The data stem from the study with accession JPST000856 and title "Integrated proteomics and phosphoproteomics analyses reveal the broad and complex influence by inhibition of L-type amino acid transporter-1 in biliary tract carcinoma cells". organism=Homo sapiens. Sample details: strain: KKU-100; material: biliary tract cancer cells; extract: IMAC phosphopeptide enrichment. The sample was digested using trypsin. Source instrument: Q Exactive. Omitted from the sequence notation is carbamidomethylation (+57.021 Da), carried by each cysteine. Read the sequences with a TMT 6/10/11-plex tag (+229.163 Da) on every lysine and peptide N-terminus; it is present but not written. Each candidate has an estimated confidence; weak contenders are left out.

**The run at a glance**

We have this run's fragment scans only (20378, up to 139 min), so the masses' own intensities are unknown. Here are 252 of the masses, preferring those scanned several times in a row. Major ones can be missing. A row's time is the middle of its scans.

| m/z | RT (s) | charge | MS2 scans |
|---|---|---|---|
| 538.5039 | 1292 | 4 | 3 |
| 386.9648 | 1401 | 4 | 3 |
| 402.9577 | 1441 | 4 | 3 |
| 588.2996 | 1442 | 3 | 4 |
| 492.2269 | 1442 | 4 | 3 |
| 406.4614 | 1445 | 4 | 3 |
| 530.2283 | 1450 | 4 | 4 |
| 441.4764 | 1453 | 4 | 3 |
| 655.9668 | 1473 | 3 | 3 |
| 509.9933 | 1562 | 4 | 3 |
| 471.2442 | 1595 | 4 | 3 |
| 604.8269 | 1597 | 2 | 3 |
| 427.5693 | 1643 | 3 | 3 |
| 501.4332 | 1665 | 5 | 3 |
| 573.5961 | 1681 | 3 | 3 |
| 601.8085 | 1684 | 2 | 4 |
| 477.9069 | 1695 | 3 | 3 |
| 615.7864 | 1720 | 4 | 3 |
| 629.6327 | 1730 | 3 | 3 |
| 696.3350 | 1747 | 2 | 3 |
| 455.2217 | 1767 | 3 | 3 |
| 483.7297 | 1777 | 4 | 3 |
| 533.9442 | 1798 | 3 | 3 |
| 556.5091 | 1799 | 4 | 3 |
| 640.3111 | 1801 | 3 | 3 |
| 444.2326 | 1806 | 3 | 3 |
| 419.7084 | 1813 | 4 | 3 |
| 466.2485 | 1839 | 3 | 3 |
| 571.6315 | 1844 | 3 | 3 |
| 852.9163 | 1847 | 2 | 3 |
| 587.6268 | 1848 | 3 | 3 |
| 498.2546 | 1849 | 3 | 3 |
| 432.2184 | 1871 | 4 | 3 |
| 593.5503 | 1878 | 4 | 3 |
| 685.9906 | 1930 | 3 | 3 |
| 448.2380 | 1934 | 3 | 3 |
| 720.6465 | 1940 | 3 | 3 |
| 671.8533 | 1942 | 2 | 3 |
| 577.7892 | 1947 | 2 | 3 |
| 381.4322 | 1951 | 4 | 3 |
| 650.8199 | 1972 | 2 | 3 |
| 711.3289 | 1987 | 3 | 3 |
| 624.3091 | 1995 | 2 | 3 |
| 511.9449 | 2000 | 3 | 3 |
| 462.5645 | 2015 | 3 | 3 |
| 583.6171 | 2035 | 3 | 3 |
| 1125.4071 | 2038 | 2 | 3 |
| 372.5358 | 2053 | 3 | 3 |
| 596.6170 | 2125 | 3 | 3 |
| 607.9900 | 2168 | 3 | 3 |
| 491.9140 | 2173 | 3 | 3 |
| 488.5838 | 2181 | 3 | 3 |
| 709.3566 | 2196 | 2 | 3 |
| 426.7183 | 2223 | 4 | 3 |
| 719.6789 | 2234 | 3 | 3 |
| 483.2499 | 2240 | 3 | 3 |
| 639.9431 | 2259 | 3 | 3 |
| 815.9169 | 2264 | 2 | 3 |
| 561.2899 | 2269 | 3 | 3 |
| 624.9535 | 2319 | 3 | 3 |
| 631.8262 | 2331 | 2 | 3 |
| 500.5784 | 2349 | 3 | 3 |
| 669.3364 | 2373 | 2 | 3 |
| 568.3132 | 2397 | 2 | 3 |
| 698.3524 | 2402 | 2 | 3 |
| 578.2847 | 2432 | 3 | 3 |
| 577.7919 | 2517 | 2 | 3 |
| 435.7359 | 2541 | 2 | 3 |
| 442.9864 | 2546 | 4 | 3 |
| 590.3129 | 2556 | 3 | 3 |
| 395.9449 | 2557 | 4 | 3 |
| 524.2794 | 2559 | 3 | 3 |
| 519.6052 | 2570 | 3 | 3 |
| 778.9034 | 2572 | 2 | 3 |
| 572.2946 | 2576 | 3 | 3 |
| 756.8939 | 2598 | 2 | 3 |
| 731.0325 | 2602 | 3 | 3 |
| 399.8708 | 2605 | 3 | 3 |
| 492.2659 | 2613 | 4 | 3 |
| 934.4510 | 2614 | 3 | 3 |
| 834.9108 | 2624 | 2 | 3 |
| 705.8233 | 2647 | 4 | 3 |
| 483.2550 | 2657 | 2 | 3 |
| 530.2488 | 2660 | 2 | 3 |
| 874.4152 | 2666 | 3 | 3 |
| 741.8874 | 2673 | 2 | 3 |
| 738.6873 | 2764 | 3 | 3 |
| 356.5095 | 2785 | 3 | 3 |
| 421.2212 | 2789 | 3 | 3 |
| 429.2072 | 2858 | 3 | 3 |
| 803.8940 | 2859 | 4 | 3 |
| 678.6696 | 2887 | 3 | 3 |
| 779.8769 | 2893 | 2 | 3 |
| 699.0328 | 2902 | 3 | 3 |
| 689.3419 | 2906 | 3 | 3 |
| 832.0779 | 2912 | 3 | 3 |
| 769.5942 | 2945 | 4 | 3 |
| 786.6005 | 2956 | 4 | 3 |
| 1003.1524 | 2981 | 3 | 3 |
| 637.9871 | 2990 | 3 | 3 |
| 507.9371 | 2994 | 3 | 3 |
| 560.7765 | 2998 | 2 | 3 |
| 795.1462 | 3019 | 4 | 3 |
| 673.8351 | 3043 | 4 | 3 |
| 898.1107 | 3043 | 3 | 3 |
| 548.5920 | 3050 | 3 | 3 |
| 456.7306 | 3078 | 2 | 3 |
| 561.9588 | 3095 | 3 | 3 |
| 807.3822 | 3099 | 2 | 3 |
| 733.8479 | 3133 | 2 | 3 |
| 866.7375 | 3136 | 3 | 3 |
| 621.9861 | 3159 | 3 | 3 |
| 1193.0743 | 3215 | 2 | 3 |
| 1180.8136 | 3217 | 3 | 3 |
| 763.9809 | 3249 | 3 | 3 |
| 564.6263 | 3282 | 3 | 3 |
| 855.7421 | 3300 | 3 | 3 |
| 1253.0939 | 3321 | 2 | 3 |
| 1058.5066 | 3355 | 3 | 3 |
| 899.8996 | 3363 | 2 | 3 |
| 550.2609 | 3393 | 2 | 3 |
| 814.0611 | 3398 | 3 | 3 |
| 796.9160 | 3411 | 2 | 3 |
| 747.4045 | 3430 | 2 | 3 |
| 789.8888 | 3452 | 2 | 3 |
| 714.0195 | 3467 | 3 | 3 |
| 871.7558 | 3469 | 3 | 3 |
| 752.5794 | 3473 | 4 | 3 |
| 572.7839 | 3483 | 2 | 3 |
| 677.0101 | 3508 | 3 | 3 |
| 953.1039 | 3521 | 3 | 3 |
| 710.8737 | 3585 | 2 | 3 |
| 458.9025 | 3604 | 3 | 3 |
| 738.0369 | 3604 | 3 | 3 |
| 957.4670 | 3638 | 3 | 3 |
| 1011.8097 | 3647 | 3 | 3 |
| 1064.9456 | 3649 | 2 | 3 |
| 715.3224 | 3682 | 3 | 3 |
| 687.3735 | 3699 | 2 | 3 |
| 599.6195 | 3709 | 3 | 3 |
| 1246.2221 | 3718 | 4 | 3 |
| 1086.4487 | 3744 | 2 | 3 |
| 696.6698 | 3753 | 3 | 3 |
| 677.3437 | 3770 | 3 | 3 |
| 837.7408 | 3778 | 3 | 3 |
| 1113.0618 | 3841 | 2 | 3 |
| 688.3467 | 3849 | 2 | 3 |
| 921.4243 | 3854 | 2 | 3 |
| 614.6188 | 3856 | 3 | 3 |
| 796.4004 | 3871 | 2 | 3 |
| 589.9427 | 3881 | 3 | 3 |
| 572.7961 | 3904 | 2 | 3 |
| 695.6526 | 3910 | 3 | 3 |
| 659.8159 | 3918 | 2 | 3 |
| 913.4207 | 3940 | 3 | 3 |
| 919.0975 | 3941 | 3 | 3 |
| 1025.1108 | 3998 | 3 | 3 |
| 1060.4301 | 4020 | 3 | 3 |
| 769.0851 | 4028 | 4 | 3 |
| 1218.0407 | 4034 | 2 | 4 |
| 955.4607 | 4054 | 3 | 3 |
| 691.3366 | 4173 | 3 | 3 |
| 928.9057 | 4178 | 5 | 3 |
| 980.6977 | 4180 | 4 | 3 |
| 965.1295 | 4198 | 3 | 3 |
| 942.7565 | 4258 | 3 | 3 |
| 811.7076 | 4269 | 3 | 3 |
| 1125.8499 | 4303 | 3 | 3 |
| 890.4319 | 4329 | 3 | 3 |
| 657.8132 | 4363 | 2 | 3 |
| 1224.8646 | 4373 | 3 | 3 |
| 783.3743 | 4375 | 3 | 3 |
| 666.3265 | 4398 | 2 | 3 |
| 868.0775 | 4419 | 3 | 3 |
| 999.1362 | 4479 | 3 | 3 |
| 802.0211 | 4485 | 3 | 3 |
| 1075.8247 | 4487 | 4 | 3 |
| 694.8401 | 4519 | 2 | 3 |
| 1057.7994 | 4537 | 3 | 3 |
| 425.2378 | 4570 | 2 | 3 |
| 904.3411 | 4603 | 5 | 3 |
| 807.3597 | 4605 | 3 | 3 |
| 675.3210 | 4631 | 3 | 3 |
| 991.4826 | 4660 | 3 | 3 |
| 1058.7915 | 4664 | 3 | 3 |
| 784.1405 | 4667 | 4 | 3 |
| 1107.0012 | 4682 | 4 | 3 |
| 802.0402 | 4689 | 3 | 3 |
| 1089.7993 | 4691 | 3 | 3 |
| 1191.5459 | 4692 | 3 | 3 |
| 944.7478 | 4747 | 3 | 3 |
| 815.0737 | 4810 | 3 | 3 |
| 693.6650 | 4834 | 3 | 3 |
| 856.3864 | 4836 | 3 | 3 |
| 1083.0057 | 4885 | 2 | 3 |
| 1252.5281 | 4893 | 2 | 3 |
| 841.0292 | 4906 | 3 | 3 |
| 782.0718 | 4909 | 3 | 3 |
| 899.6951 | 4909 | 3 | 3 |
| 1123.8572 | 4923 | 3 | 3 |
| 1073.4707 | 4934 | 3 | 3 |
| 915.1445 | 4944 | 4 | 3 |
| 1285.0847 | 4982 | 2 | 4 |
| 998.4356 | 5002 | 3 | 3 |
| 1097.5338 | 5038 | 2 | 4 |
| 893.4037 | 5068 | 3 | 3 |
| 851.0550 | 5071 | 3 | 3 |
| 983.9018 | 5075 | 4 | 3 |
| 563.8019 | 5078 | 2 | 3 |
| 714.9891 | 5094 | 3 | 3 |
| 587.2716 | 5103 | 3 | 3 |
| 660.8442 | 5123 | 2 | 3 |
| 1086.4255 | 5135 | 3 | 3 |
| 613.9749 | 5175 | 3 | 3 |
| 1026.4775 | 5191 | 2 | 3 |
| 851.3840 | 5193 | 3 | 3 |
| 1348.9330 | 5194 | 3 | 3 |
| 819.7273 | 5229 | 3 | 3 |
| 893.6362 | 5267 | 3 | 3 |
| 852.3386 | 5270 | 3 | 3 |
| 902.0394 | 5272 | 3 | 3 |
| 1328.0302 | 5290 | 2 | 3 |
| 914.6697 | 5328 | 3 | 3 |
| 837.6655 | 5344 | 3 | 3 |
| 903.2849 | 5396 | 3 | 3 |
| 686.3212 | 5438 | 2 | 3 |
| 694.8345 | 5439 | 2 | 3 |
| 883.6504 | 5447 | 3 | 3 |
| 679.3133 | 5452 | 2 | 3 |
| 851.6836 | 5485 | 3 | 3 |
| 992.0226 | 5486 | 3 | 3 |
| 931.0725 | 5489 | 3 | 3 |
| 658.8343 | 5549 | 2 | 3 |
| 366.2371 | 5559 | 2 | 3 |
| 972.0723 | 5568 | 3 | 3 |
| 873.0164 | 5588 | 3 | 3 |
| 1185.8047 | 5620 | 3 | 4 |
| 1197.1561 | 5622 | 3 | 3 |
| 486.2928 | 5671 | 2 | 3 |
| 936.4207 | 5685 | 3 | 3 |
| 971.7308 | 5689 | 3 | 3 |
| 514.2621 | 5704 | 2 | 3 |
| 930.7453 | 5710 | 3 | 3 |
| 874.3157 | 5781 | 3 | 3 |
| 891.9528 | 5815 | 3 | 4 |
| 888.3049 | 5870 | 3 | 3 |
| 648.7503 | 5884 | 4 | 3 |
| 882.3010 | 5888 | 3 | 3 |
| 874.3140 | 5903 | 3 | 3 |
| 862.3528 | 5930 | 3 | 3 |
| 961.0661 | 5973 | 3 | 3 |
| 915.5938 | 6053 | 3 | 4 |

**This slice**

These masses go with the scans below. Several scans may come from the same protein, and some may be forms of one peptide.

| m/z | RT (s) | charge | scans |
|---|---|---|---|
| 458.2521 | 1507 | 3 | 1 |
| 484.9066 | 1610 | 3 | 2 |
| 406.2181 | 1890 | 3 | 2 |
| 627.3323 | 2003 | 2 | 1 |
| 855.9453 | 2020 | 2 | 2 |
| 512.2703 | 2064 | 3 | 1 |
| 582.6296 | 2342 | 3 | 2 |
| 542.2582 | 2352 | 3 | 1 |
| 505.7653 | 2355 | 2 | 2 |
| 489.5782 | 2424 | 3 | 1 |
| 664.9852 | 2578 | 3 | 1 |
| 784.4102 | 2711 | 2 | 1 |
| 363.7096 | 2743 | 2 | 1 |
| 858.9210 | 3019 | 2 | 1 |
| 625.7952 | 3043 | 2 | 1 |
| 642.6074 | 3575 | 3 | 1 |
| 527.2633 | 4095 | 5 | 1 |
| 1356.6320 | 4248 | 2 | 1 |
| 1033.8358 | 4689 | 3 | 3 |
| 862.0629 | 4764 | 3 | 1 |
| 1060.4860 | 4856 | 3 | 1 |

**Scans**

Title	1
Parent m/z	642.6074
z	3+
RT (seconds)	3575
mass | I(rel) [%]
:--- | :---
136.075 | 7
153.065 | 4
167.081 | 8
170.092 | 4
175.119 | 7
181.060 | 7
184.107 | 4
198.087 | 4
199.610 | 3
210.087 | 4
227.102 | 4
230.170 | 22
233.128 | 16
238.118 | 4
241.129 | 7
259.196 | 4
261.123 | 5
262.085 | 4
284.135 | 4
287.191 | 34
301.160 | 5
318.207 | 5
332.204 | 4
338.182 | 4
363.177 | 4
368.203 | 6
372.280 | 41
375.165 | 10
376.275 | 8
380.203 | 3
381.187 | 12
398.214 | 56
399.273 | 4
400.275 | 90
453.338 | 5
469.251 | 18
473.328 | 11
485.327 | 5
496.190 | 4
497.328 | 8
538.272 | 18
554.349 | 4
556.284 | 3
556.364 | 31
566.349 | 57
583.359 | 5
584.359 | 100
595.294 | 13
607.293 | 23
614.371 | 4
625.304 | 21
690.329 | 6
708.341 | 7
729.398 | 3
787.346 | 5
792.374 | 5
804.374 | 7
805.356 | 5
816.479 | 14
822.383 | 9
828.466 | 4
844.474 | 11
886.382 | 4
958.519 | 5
Proposed peptide: GLPSPYNM[+15.9949]S[+79.9663]SAPGS[+79.9663]R, probability 90% / GLPSPYNM[+15.9949]SS[+79.9663]APGS[+79.9663]R, probability 10%
These differ only in where the modification sits.
From: Desmoplakin (DSP, P15924)
Peak annotations, taking the likeliest candidate: 584.359 [b4], 400.275 [b2], 566.349 [b4-H2O], 398.214 [y4-H3PO4], 372.280 [a2], 287.191 [b1], 556.364 [a4], 230.170 [tag ion], 469.251 [y5-H3PO4], 233.128 [int(PY-CO)], 816.479 [a6], 844.474 [b6], 375.165 [int(PYN)], 497.328 [b3], 175.119 [y1], 136.075 [immonium Y], 261.123 [int(PY)], 301.160 [y3-H3PO4], 958.519 [b7], 262.085 [int(NM[+15.9949])], 259.196 [a1], 496.190 [y4], 556.284 [y6-H3PO4], 199.610 [y4-H3PO4(2+)]

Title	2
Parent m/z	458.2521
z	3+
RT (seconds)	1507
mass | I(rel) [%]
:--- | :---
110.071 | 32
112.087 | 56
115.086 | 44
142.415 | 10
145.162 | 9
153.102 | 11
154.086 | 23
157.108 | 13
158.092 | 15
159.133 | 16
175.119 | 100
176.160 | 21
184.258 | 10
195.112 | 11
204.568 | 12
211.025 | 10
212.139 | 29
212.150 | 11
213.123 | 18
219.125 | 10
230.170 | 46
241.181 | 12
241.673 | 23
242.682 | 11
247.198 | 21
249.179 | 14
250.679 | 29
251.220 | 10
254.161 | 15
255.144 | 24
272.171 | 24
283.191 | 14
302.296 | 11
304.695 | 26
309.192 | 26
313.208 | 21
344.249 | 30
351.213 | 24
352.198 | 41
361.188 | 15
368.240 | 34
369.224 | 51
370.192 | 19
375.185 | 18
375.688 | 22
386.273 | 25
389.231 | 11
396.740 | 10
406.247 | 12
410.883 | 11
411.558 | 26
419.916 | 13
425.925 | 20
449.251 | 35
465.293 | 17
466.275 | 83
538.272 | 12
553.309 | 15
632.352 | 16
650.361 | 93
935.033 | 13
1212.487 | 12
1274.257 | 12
Proposed peptide: RRT[+79.9663]PSPPPR, probability 99%
From: Serine/arginine repetitive matrix protein 1 (SRRM1, Q8IYB3)
Peak annotations: 175.119 [y1], 650.361 [y6], 466.275 [y4], 112.087 [immonium R-NH3], 369.224 [y3], 230.170 [tag ion], 352.198 [y3-NH3], 449.251 [y4-NH3], 386.273 [b1], 351.213 [y3-H2O], 255.144 [y2-NH3], 272.171 [y2], 313.208 [b3-H3PO4(2+)], 632.352 [y6-H2O], 158.092 [y1-NH3], 254.161 [y2-H2O], 553.309 [y5], 157.108 [y1-H2O]

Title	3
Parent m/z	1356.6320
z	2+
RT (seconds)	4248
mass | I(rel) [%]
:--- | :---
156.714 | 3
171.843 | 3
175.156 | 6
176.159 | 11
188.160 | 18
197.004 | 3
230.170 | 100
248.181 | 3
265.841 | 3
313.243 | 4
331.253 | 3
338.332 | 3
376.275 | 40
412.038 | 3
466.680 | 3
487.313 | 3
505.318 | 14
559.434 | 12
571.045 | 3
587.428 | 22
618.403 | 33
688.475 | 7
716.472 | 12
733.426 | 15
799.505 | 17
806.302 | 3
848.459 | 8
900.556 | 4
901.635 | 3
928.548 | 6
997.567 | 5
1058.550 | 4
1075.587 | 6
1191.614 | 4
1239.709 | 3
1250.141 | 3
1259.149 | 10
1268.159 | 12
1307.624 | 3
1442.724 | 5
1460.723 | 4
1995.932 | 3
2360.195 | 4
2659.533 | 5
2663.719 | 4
Proposed peptide: KET[+79.9663]ES[+79.9663]EAEDNLDDLEK, probability 99%
From: Serine/arginine repetitive matrix protein 1 (SRRM1, Q8IYB3)
Peak annotations: 230.170 [tag ion], 376.275 [y1], 618.403 [y3], 587.428 [b1], 799.505 [b3-H3PO4], 733.426 [y4], 505.318 [y2], 716.472 [b2], 559.434 [a1], 848.459 [y5], 688.475 [a2], 928.548 [b4-H3PO4], 1075.587 [y7], 1058.550 [y7-NH3], 487.313 [y2-H2O]

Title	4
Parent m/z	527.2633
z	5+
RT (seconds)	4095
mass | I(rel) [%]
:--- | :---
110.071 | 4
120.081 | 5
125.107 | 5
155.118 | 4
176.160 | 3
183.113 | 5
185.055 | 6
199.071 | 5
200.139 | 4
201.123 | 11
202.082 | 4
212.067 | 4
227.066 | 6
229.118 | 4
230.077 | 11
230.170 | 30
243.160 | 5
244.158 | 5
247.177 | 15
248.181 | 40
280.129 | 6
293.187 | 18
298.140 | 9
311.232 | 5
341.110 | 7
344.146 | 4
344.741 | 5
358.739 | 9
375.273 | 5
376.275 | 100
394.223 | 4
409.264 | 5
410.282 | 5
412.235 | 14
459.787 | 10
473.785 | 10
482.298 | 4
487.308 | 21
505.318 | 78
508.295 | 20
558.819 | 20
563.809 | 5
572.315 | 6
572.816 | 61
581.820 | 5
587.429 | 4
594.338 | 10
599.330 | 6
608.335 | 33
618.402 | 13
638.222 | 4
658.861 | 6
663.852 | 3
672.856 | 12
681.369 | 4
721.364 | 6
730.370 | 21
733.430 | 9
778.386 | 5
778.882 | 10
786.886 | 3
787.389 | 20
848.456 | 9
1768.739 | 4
Relative to scan 3, the neutral mass is about 79.97 Da lighter. Recurring here: that scan's b1, y1, y2, y3, y4 and y5.
Proposed peptide: KETES[+79.9663]EAEDNLDDLEK, probability 99%
From: Serine/arginine repetitive matrix protein 1 (SRRM1, Q8IYB3)
Peak annotations: 376.275 [y1], 505.318 [y2], 572.816 [b6-H3PO4(2+)], 608.335 [b7-H3PO4(2+)], 230.170 [tag ion], 730.370 [b9-H3PO4(2+)], 487.308 [y2-H2O], 508.295 [b5-H3PO4(2+)], 787.389 [b10-H3PO4(2+)], 618.402 [y3], 672.856 [b8-H3PO4(2+)], 201.123 [int(LD-CO)], 230.077 [int(DN)], 473.785 [b4(2+)], 848.456 [y5], 358.739 [b2(2+)], 733.430 [y4], 409.264 [b3(2+)], 244.158 [y2-H2O(2+)], 229.118 [int(LD)], 587.429 [b1], 202.082 [int(DN-CO)], 344.146 [int(LDD)]

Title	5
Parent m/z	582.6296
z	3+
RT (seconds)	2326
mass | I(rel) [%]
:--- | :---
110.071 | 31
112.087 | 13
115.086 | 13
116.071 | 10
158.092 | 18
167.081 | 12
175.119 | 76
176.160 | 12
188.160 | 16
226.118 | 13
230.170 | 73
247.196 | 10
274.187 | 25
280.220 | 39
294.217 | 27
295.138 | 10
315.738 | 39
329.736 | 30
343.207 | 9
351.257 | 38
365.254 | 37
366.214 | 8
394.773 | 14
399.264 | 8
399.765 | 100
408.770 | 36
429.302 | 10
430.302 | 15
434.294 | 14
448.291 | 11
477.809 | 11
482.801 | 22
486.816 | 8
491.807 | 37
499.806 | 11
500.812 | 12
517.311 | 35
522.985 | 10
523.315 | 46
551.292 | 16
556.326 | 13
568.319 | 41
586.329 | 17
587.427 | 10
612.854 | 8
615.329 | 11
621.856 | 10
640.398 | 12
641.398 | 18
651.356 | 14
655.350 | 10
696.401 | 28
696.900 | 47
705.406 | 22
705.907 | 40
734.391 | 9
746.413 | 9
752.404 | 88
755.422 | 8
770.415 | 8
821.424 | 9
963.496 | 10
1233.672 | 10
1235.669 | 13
Proposed peptide: KAAS[+79.9663]PSPQS[+79.9663]VR, probability 90% / KAAS[+79.9663]PS[+79.9663]PQSVR, probability 10%
These differ only in where the modification sits.
From: Serine/arginine repetitive matrix protein 1 (SRRM1, Q8IYB3)
Peak annotations, taking the likeliest candidate: 399.765 [b4-H3PO4(2+)], 752.404 [y7-H3PO4], 175.119 [y1], 230.170 [tag ion], 568.319 [y5-H3PO4], 491.807 [b6-H3PO4(2+)], 365.254 [b3(2+)], 329.736 [b2(2+)], 294.217 [b1(2+)], 274.187 [y2], 158.092 [y1-NH3], 112.087 [immonium R-NH3], 448.291 [b5-H3PO4(2+)], 655.350 [y6-H3PO4], 587.427 [b1], 343.207 [y3-H3PO4]

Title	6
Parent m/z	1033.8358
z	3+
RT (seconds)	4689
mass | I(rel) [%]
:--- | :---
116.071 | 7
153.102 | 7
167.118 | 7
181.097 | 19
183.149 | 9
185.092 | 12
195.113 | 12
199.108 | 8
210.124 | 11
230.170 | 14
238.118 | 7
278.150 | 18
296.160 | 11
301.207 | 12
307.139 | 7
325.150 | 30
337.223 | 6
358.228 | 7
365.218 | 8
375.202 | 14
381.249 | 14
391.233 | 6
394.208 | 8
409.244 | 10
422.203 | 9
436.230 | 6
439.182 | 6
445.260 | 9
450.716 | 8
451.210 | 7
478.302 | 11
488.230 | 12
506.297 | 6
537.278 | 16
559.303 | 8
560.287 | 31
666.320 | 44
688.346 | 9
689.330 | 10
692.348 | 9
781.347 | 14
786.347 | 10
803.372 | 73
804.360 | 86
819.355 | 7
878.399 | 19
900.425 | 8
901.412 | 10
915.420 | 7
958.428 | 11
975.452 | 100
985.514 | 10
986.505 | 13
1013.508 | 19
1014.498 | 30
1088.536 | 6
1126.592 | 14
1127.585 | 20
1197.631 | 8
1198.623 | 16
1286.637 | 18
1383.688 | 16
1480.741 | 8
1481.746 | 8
Proposed peptide: AGSNEDPILAPSGT[+79.9663]PPPTIPPDETFGGR, probability 75% / AGSNEDPILAPS[+79.9663]GTPPPTIPPDETFGGR, probability 25%
These differ only in where the modification sits.
From: Proline-, glutamic acid- and leucine-rich protein 1 (PELP1, Q8IZL8)
Peak annotations, taking the likeliest candidate: 975.452 [y9], 803.372 [b6], 666.320 [y6], 325.150 [y6-NH3(2+)], 1013.508 [b8], 181.097 [int(PT-H2O)], 878.399 [y8], 278.150 [int(PPT-H2O)], 1286.637 [y12], 1383.688 [y13], 537.278 [y5], 230.170 [tag ion], 781.347 [y7], 1126.592 [b9], 488.230 [y9(2+)], 195.113 [int(PP)], 301.207 [b1], 185.092 [int(PS)], 958.428 [y9-NH3], 296.160 [int(PPT)], 786.347 [b6-NH3], 985.514 [a8], 409.244 [int(PPTI)], 692.348 [y13(2+)], 688.346 [b5], 445.260 [b3], 900.425 [b7], 1197.631 [b10], 199.108 [int(PT)], 1480.741 [y14], 1481.746 [y14 M+1], 559.303 [b4], 167.118 [int(PP-CO)], 358.228 [b2], 1088.536 [y10], 436.230 [y4], 506.297 [int(PPPTI)], 439.182 [int(PPDE)]

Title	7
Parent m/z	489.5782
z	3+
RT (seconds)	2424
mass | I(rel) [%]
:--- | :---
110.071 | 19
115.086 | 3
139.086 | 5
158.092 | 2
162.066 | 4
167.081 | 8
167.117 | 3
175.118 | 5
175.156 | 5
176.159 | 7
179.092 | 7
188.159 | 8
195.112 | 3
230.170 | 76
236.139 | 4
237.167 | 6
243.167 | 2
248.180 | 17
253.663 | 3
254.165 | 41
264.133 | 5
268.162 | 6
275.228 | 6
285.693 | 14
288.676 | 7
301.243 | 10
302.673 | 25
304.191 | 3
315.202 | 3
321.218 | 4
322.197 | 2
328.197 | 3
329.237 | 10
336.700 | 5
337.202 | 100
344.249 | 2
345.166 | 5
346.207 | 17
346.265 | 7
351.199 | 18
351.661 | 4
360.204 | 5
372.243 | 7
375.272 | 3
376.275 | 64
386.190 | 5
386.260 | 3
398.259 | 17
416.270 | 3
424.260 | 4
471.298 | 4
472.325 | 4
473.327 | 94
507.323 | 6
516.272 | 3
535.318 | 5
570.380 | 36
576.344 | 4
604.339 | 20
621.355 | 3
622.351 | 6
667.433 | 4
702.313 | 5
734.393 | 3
Proposed peptide: VS[+79.9663]HS[+79.9663]PPPK, probability 99%
From: Serine/arginine repetitive matrix protein 1 (SRRM1, Q8IYB3)
Peak annotations: 473.327 [y2], 230.170 [tag ion], 376.275 [y1], 570.380 [y3], 110.071 [immonium H], 398.259 [b2-H3PO4], 285.693 [y3(2+)], 329.237 [b1], 301.243 [a1], 268.162 [b3-H3PO4(2+)], 237.167 [y2(2+)], 702.313 [b4-H3PO4], 535.318 [b3-H3PO4], 351.661 [b4-H3PO4(2+)], 667.433 [y4]

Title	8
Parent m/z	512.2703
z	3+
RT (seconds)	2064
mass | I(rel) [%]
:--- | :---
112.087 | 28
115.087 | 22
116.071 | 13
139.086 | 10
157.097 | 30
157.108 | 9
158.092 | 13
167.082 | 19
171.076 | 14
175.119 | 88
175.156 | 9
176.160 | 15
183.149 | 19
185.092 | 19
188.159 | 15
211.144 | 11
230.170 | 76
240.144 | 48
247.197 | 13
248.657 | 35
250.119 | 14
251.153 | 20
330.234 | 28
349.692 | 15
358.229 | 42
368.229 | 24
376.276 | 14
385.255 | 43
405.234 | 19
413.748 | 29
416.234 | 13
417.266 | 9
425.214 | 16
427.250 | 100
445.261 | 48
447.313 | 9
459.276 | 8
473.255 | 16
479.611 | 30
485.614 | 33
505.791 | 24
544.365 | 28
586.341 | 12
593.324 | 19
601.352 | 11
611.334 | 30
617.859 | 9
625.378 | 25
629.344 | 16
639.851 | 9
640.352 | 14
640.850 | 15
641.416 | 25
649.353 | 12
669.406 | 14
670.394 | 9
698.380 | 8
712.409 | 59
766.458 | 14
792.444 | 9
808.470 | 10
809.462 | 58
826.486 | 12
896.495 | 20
Proposed peptide: QS[+79.9663]PSPSTRPIR, probability 70% / QSPS[+79.9663]PSTRPIR, probability 25%
These differ only in where the modification sits.
From: Serine/arginine repetitive matrix protein 1 (SRRM1, Q8IYB3)
Peak annotations, taking the likeliest candidate: 427.250 [b2-H3PO4], 175.119 [y1], 230.170 [tag ion], 712.409 [y6-NH3], 809.462 [y7-NH3], 385.255 [y3], 358.229 [b1], 157.097 [int(PS-CO)], 479.611 [parent-H3PO4(3+)], 611.334 [b4-H3PO4], 413.748 [y7(2+)], 112.087 [immonium R-NH3], 330.234 [a1], 625.378 [y5-NH3], 368.229 [y3-NH3], 505.791 [y9(2+)], 896.495 [y8-NH3], 185.092 [int(PS)], 167.082 [int(PS-H2O)], 183.149 [int(PI-CO)], 405.234 [y7-NH3(2+)], 158.092 [y1-NH3], 826.486 [y7], 211.144 [int(PI)], 808.470 [y7-H2O], 157.108 [y1-H2O]

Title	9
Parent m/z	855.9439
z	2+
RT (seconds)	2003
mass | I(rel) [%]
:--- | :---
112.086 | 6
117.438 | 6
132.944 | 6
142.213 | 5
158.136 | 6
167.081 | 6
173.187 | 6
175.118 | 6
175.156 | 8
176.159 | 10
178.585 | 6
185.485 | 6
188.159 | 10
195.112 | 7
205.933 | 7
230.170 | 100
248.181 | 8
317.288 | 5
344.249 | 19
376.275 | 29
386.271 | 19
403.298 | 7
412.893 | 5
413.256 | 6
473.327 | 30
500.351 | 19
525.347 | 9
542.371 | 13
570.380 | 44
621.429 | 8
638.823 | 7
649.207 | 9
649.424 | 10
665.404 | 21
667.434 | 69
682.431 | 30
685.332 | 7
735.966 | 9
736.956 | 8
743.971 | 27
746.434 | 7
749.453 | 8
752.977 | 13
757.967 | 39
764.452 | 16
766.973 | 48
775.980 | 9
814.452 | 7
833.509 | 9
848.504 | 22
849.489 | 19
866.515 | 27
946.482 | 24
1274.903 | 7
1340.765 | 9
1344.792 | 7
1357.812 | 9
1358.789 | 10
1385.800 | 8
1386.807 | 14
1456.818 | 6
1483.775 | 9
Proposed peptide: RRAS[+79.9663]PS[+79.9663]PPPK, probability 99%
From: Serine/arginine repetitive matrix protein 1 (SRRM1, Q8IYB3)
Peak annotations: 230.170 [tag ion], 667.434 [y4], 570.380 [y3], 682.431 [b4-H3PO4], 473.327 [y2], 376.275 [y1], 946.482 [b6-H3PO4], 386.271 [b1], 542.371 [b2], 649.424 [y4-H2O], 525.347 [b2-NH3], 833.509 [y6-H3PO4], 112.086 [immonium R-NH3]

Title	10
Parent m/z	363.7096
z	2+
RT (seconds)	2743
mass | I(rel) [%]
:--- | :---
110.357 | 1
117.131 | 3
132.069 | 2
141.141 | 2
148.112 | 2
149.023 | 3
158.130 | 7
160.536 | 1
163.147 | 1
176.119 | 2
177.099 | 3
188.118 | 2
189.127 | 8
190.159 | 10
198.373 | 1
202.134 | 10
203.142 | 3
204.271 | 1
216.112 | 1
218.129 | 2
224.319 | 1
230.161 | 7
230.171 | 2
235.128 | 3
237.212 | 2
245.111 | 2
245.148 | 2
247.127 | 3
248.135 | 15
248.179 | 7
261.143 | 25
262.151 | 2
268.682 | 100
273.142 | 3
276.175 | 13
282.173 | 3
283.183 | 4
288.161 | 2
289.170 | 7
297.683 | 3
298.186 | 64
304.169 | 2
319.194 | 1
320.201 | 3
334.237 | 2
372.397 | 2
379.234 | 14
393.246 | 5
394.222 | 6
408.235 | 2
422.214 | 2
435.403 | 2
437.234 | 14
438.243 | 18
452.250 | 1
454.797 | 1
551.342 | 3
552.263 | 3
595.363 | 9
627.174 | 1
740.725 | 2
Proposed peptide: none found

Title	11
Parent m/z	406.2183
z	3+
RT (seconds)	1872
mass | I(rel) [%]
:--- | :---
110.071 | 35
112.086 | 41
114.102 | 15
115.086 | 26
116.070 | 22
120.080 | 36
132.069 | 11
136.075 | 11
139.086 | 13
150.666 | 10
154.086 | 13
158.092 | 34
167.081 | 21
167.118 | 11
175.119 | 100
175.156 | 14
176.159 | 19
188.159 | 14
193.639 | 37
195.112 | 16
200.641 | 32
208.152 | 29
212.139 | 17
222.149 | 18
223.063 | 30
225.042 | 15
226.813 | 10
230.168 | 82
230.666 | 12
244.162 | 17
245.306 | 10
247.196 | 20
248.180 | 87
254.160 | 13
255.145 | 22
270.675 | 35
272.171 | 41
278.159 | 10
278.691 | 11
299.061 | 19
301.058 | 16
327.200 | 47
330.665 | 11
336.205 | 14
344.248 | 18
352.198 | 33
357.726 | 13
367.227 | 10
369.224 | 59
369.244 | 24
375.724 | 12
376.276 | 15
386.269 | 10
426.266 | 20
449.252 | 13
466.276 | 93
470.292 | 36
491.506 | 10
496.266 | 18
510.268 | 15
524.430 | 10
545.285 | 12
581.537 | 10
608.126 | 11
Compared with scan 2, this peptide measures about 156.10 Da lighter. Shared peaks include that scan's b1, y1, y2, y3 and y4.
Proposed peptide: RTPS[+79.9663]PPPR, probability 98%
From: Serine/arginine repetitive matrix protein 1 (SRRM1, Q8IYB3)
Peak annotations: 175.119 [y1], 466.276 [y4], 230.168 [tag ion], 369.224 [y3], 327.200 [b4-H3PO4(2+)], 112.086 [immonium R-NH3], 272.171 [y2], 193.639 [b1(2+)], 470.292 [b2-NH3], 158.092 [y1-NH3], 352.198 [y3-NH3], 255.145 [y2-NH3], 244.162 [b2(2+)], 449.252 [y4-NH3], 254.160 [y2-H2O], 375.724 [b5-H3PO4(2+)], 386.269 [b1]

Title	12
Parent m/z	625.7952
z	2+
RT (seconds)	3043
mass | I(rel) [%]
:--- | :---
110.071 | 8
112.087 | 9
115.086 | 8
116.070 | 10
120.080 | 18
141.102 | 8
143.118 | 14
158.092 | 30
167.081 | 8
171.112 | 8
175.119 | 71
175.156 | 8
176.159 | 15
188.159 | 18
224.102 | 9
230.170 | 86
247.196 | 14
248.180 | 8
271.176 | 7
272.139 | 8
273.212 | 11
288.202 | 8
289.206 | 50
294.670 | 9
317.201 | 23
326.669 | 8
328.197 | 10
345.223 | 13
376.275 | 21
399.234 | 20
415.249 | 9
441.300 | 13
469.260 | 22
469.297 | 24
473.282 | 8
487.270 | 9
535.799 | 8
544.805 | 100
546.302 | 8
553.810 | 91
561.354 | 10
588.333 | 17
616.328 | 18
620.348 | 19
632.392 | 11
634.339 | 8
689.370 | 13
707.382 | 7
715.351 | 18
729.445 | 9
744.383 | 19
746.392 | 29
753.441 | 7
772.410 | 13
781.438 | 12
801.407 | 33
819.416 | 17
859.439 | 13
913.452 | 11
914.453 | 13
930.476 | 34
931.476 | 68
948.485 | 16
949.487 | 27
Proposed peptide: SM[+15.9949]S[+79.9663]FQGIR, probability 90% / S[+79.9663]M[+15.9949]SFQGIR, probability 10%
These differ only in where the modification sits.
From: Desmoplakin (DSP, P15924)
Peak annotations, taking the likeliest candidate: 230.170 [tag ion], 175.119 [y1], 289.206 [a1], 158.092 [y1-NH3], 317.201 [b1], 620.348 [y5], 120.080 [immonium F], 689.370 [y6-H3PO4], 345.223 [y3], 328.197 [y3-NH3], 112.087 [immonium R-NH3], 473.282 [y4], 288.202 [y2], 271.176 [y2-NH3]

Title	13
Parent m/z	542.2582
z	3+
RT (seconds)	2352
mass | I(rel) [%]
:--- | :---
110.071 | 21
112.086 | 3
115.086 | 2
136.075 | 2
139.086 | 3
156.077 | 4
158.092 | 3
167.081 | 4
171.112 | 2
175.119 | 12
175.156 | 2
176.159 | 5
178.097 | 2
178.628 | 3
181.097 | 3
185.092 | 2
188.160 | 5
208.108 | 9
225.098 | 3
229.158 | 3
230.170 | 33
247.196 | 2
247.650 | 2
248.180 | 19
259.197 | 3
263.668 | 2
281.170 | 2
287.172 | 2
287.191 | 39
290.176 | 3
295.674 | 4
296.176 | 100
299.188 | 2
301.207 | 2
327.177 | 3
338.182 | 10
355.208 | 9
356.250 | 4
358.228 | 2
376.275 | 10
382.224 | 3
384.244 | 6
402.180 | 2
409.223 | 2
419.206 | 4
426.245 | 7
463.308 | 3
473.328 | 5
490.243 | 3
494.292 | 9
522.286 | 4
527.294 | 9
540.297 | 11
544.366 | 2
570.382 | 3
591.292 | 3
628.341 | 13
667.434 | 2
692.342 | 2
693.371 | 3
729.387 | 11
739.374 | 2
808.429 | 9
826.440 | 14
Proposed peptide: GPSS[+79.9663]PPTTTAPM[+15.9949]R, probability 70% / GPSSPPT[+79.9663]TTAPM[+15.9949]R, probability 15% / GPS[+79.9663]SPPTTTAPM[+15.9949]R, probability 10%
These differ only in where the modification sits.
From: DNA helicase MCM9 (MCM9, Q9NXL9)
Peak annotations, taking the likeliest candidate: 287.191 [b1], 230.170 [tag ion], 826.440 [y8-CH4SO], 628.341 [y6-CH4SO], 175.119 [y1], 729.387 [y7-CH4SO], 540.297 [b4-H3PO4], 527.294 [y5-CH4SO], 355.208 [y3-CH4SO], 426.245 [y4-CH4SO], 384.244 [b2], 356.250 [a2], 419.206 [y3], 591.292 [y5], 259.197 [a1], 158.092 [y1-NH3], 112.086 [immonium R-NH3], 490.243 [y4], 692.342 [y6], 402.180 [y3-NH3]

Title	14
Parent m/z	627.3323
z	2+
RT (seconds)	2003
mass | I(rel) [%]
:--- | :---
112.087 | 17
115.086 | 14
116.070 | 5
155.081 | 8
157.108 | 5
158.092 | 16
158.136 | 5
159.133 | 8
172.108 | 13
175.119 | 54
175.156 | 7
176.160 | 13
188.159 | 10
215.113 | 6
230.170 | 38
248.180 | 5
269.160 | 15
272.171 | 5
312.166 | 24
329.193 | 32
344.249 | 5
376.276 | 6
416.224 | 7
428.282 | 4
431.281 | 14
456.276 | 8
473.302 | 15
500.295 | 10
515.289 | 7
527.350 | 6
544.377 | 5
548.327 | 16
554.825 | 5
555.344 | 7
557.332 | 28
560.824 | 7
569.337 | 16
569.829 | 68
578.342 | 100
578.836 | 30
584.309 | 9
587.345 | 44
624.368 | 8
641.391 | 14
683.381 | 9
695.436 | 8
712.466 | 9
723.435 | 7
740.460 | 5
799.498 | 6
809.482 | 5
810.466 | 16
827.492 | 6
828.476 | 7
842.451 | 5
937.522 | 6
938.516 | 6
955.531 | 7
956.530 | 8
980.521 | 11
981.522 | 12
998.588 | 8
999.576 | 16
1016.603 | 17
Proposed peptide: SRVS[+79.9663]VSPGR, probability 98%
From: Serine/arginine repetitive matrix protein 1 (SRRM1, Q8IYB3)
Peak annotations: 578.342 [parent-H3PO4(2+)], 175.119 [y1], 230.170 [tag ion], 329.193 [y3], 312.166 [y3-NH3], 112.087 [immonium R-NH3], 158.092 [y1-NH3], 473.302 [b2], 641.391 [b4-H3PO4], 584.309 [y6-H3PO4], 683.381 [y7-H3PO4], 456.276 [b2-NH3], 416.224 [y4], 555.344 [b3-NH3], 515.289 [y5], 827.492 [b6-H3PO4], 215.113 [y2-NH3], 157.108 [y1-H2O], 740.460 [b5-H3PO4], 544.377 [a3]

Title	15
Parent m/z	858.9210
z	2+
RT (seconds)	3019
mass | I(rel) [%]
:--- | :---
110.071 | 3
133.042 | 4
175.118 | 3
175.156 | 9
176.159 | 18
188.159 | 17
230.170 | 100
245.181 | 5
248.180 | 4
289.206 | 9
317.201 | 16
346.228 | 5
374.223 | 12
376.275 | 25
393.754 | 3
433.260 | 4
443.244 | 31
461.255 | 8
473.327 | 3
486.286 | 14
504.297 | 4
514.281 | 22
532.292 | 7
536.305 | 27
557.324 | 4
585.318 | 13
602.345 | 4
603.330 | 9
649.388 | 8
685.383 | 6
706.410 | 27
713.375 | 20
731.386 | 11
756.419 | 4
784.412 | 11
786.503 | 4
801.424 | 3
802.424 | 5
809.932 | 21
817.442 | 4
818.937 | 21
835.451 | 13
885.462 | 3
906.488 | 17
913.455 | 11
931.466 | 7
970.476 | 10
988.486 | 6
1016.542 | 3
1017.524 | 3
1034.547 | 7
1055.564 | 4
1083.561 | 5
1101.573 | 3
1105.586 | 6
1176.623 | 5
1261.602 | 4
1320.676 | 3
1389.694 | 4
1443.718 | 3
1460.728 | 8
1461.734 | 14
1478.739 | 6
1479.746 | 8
Proposed peptide: SGS[+79.9663]AAQAEGLCK, probability 99%
From: Dol-P-Man:Man(5)GlcNAc(2)-PP-Dol alpha-1,3-mannosyltransferase (ALG3, Q92685)
Peak annotations: 230.170 [tag ion], 443.244 [b3-H3PO4], 706.410 [y4], 536.305 [y2], 376.275 [y1], 514.281 [b4-H3PO4], 809.932 [parent-H3PO4(2+)], 713.375 [b6-H3PO4], 906.488 [y6], 317.201 [b1], 585.318 [b5-H3PO4], 835.451 [y5], 374.223 [b2], 913.455 [b8-H3PO4], 784.412 [b7-H3PO4], 970.476 [b9-H3PO4], 289.206 [a1], 649.388 [y3], 1034.547 [y7], 1105.586 [y8], 346.228 [a2], 1176.623 [y9], 1083.561 [b10-H3PO4], 817.442 [y5-H2O], 133.042 [immonium C(cam)], 1017.524 [y7-NH3], 1016.542 [y7-H2O]

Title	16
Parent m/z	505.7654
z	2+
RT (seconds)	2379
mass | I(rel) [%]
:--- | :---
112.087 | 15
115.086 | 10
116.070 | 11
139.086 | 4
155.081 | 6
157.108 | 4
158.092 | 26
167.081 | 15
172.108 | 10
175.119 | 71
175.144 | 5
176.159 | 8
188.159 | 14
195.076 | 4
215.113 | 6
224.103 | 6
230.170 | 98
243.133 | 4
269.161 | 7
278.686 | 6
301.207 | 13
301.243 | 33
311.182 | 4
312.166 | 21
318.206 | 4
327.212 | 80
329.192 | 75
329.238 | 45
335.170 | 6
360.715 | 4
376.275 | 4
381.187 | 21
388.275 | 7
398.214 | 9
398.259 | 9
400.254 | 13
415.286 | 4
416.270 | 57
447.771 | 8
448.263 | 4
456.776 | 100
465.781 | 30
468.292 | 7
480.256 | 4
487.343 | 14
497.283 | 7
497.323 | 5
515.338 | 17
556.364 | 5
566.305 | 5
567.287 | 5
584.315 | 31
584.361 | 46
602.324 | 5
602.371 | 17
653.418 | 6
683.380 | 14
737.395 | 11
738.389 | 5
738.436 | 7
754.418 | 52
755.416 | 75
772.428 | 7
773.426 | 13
Proposed peptide: VSVS[+79.9663]PGR, probability 99%
From: Serine/arginine repetitive matrix protein 1 (SRRM1, Q8IYB3)
Peak annotations: 456.776 [parent-H3PO4(2+)], 230.170 [tag ion], 329.192 [y3], 175.119 [y1], 416.270 [b2], 584.361 [b4-H3PO4], 329.238 [b1], 301.243 [a1], 584.315 [y6-H3PO4], 158.092 [y1-NH3], 312.166 [y3-NH3], 515.338 [b3], 112.087 [immonium R-NH3], 487.343 [a3], 398.214 [y4-H3PO4], 398.259 [b2-H2O], 738.436 [b6-H3PO4], 497.283 [y5-H3PO4], 388.275 [a2], 155.081 [int(PG)], 215.113 [y2-NH3], 497.323 [b3-H2O], 157.108 [y1-H2O], 311.182 [y3-H2O]

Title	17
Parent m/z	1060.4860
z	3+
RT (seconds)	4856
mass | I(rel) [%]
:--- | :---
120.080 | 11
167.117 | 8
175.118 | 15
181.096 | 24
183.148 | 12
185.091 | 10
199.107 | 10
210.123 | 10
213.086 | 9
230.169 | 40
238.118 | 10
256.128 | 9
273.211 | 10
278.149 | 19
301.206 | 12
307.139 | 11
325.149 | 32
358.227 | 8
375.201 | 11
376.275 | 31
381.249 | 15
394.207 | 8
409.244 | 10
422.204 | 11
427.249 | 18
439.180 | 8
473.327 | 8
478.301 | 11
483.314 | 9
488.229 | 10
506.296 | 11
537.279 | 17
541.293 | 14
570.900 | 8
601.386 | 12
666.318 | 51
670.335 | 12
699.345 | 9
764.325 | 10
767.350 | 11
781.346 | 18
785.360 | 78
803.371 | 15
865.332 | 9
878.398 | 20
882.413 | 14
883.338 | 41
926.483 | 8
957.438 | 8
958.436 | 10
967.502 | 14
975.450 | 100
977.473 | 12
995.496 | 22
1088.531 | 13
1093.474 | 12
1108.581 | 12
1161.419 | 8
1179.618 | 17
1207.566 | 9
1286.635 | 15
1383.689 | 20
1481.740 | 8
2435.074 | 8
Proposed peptide: AGS[+79.9663]NEDPILAPSGT[+79.9663]PPPTIPPDETFGGR, probability 75% / AGS[+79.9663]NEDPILAPS[+79.9663]GTPPPTIPPDETFGGR, probability 25%
These differ only in where the modification sits.
From: Proline-, glutamic acid- and leucine-rich protein 1 (PELP1, Q8IZL8)
Peak annotations, taking the likeliest candidate: 975.450 [y9], 785.360 [b6-H3PO4], 666.318 [y6], 883.338 [b6], 230.169 [tag ion], 325.149 [y6-NH3(2+)], 181.096 [int(PT-H2O)], 995.496 [b8-H3PO4], 878.398 [y8], 1383.689 [y13], 781.346 [y7], 427.249 [b3-H3PO4], 1179.618 [b10-H3PO4], 537.279 [y5], 1286.635 [y12], 175.118 [y1], 541.293 [b4-H3PO4], 882.413 [b7-H3PO4], 1088.531 [y10], 1108.581 [b9-H3PO4], 301.206 [b1], 1093.474 [b8], 670.335 [b5-H3PO4], 120.080 [immonium F], 506.296 [int(PPPTI)], 409.244 [int(PPTI)], 273.211 [a1], 958.436 [y9-H2O M+1], 199.107 [int(PT)], 764.325 [y7-NH3], 238.118 [int(APS-H2O)], 185.091 [int(PS)], 488.229 [y9(2+)], 213.086 [int(DP)], 865.332 [b6-H2O], 256.128 [int(APS)], 957.438 [y9-H2O], 358.227 [b2], 439.180 [int(PPDE)]

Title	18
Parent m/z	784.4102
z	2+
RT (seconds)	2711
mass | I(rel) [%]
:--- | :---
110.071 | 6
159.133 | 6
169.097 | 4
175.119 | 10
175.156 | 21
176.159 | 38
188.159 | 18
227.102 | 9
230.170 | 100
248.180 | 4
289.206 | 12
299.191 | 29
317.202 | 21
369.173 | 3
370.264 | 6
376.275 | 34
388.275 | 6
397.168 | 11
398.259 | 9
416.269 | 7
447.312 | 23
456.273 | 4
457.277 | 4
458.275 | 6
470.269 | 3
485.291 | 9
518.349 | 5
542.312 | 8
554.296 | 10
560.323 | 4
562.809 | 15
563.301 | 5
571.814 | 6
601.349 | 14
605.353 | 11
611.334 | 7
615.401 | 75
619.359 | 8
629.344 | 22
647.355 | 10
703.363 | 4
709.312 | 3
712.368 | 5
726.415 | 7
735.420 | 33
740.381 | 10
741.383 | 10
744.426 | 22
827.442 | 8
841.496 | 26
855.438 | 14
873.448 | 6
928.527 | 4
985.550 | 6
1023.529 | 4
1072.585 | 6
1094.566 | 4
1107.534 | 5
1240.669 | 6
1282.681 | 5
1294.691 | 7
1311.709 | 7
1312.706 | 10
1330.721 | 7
Proposed peptide: S[+79.9663]VSGSPEPAAK, probability 70% / SVS[+79.9663]GSPEPAAK, probability 30%
These differ only in where the modification sits.
From: Serine/arginine repetitive matrix protein 1 (SRRM1, Q8IYB3)
Peak annotations, taking the likeliest candidate: 230.170 [tag ion], 615.401 [y4], 376.275 [y1], 735.420 [parent-H3PO4(2+)], 841.496 [y6], 447.312 [y2], 629.344 [b5-H3PO4], 855.438 [b7-H3PO4], 397.168 [b1], 398.259 [b2-H3PO4], 485.291 [b3-H3PO4], 542.312 [b4-H3PO4], 1072.585 [y9], 985.550 [y8], 518.349 [y3], 928.527 [y7], 1023.529 [b9-H3PO4], 1094.566 [b10-H3PO4], 369.173 [a1], 709.312 [b5-H2O]

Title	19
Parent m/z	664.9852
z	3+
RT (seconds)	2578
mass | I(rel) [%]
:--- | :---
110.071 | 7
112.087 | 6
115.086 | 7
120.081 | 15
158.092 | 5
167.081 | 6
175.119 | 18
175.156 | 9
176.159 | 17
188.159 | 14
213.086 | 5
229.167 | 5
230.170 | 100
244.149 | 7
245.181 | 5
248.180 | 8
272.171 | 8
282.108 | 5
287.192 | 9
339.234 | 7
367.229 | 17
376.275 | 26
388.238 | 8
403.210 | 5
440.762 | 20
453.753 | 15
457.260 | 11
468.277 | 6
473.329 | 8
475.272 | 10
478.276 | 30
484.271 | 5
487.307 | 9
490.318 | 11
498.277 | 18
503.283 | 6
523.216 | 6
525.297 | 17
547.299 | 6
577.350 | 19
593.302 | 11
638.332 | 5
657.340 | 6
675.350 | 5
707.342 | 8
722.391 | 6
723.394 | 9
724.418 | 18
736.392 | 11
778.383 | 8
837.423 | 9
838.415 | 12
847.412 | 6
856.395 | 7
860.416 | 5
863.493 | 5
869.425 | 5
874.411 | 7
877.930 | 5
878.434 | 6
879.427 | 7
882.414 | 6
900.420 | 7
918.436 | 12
Proposed peptide: GTS[+79.9663]AEQDNRFSNK isolated at M+1, probability 70%
From: Serine/arginine repetitive matrix protein 1 (SRRM1, Q8IYB3), if the peptide is right
Peak annotations: 230.170 [tag ion], 376.275 [y1], 440.762 [y5(2+)], 577.350 [y3], 724.418 [y4], 120.081 [immonium F], 457.260 [b3-H3PO4], 490.318 [y2], 287.192 [b1], 388.238 [b2], 900.420 [b7-H3PO4], 112.087 [immonium R-NH3], 657.340 [b5-H3PO4], 863.493 [y5-NH3]

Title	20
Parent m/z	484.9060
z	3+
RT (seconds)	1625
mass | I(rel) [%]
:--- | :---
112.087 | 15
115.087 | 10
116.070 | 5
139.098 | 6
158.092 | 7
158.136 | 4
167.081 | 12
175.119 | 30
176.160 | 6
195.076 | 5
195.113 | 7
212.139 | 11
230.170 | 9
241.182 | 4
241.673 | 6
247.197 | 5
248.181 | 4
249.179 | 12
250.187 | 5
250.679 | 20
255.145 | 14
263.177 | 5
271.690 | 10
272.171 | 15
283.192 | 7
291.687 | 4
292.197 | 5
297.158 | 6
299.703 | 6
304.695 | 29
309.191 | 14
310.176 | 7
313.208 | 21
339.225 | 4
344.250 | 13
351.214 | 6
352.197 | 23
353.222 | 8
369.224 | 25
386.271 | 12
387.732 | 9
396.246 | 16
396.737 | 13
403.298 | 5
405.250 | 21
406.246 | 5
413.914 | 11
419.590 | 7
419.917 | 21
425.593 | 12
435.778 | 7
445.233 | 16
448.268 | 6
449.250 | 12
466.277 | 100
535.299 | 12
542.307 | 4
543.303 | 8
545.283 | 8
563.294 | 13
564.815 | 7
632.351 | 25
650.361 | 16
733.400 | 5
Compared with scan 2, the neutral mass is about 79.96 Da heavier. Shared peaks include scan 2's b1, y1, y2, y3 and y4.
Proposed peptide: RRT[+79.9663]PS[+79.9663]PPPR, probability 99%
From: Serine/arginine repetitive matrix protein 1 (SRRM1, Q8IYB3)
Peak annotations: 466.277 [y4], 175.119 [y1], 632.351 [y6-H3PO4], 369.224 [y3], 352.197 [y3-NH3], 313.208 [b3-H3PO4(2+)], 445.233 [b5-H3PO4(2+)], 112.087 [immonium R-NH3], 272.171 [y2], 255.145 [y2-NH3], 449.250 [y4-NH3], 535.299 [y5-H3PO4], 386.271 [b1], 271.690 [b2(2+)], 230.170 [tag ion], 158.092 [y1-NH3], 195.113 [int(PP)], 448.268 [y4-H2O], 351.214 [y3-H2O], 263.177 [b2-NH3(2+)]

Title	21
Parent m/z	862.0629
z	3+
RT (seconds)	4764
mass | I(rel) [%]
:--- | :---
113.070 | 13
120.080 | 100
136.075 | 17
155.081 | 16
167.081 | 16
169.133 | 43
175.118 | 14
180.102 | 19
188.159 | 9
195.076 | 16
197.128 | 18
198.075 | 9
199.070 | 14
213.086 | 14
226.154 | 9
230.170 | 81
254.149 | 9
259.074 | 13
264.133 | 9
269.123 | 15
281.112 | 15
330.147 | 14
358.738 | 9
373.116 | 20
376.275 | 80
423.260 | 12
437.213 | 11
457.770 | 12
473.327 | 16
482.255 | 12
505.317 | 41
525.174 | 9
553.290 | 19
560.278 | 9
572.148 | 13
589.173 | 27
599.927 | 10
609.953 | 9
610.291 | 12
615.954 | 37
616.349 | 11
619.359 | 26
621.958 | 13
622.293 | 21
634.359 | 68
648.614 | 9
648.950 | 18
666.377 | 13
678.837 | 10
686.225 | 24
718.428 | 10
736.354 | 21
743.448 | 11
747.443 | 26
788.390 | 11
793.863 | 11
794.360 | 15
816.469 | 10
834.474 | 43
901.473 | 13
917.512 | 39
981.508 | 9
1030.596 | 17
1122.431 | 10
Proposed peptide: HDAIMDGASPDY[+79.9663]VLVEAEANR isolated at M+2, probability 60% / HDAIMDGAS[+79.9663]PDYVLVEAEANR isolated at M+2, probability 15%
These differ only in where the modification sits.
From: DNA excision repair protein ERCC-6 (ERCC6, Q03468), if the peptide is right
Peak annotations, taking the likeliest candidate: 230.170 [tag ion], 622.293 [y10(2+)], 553.290 [b3], 136.075 [immonium Y], 175.118 [y1], 901.473 [y8], 666.377 [b4], 482.255 [b2], 788.390 [y7], 560.278 [y5]

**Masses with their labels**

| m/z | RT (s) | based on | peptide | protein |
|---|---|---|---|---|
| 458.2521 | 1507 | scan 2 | RRT[+79.9663]PSPPPR | SRRM1 |
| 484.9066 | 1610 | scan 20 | RRT[+79.9663]PS[+79.9663]PPPR | SRRM1 |
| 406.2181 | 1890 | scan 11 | RTPS[+79.9663]PPPR | SRRM1 |
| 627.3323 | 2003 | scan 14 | SRVS[+79.9663]VSPGR | SRRM1 |
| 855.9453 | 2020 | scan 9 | RRAS[+79.9663]PS[+79.9663]PPPK | SRRM1 |
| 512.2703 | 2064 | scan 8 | QS[+79.9663]PSPSTRPIR (site uncertain) | SRRM1 |
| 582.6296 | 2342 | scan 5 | KAAS[+79.9663]PSPQS[+79.9663]VR (site uncertain) | SRRM1 |
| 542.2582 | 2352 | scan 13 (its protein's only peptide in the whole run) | GPSS[+79.9663]PPTTTAPM[+15.9949]R (site uncertain) | MCM9 (rests on one peptide) |
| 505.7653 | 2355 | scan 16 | VSVS[+79.9663]PGR | SRRM1 |
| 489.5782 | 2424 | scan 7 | VS[+79.9663]HS[+79.9663]PPPK | SRRM1 |
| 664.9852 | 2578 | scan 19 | GTS[+79.9663]AEQDNRFSNK isolated at M+1 (uncertain) | SRRM1, if the peptide is right |
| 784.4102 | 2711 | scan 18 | S[+79.9663]VSGSPEPAAK (site uncertain) | SRRM1 |
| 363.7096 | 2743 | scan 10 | no label | - |
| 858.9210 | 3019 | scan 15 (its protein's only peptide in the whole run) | SGS[+79.9663]AAQAEGLCK | ALG3 (rests on one peptide) |
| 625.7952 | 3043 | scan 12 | SM[+15.9949]S[+79.9663]FQGIR (site uncertain) | DSP |
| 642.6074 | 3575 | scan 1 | GLPSPYNM[+15.9949]S[+79.9663]SAPGS[+79.9663]R (site uncertain) | DSP |
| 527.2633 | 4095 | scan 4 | KETES[+79.9663]EAEDNLDDLEK | SRRM1 |
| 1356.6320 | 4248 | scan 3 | KET[+79.9663]ES[+79.9663]EAEDNLDDLEK | SRRM1 |
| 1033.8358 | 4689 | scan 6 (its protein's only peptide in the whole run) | AGSNEDPILAPSGT[+79.9663]PPPTIPPDETFGGR (site uncertain) | PELP1 (rests on one peptide) |
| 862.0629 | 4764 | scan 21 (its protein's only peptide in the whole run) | HDAIMDGASPDY[+79.9663]VLVEAEANR isolated at M+2 (uncertain) | ERCC6, if the peptide is right (rests on one peptide) |
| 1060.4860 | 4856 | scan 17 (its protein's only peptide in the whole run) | AGS[+79.9663]NEDPILAPSGT[+79.9663]PPPTIPPDETFGGR (site uncertain) | PELP1 (rests on one peptide) |

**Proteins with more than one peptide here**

- Scans 1 and 12: 2 peptides of Desmoplakin (DSP, P15924). These scans cover residues 2207-2214 and 2812-2826 of its 2871 residues.
- Scans 2, 3, 4, 5, 7, 8, 9, 11, 14, 16, 18 and 20: 10 peptides of Serine/arginine repetitive matrix protein 1 (SRRM1, Q8IYB3). These scans cover residues 426-434, 579-587, 623-632, 635-642, 712-722, 735-745, 752-762 and 870-885 of its 904 residues. Scan 19 may belong here too.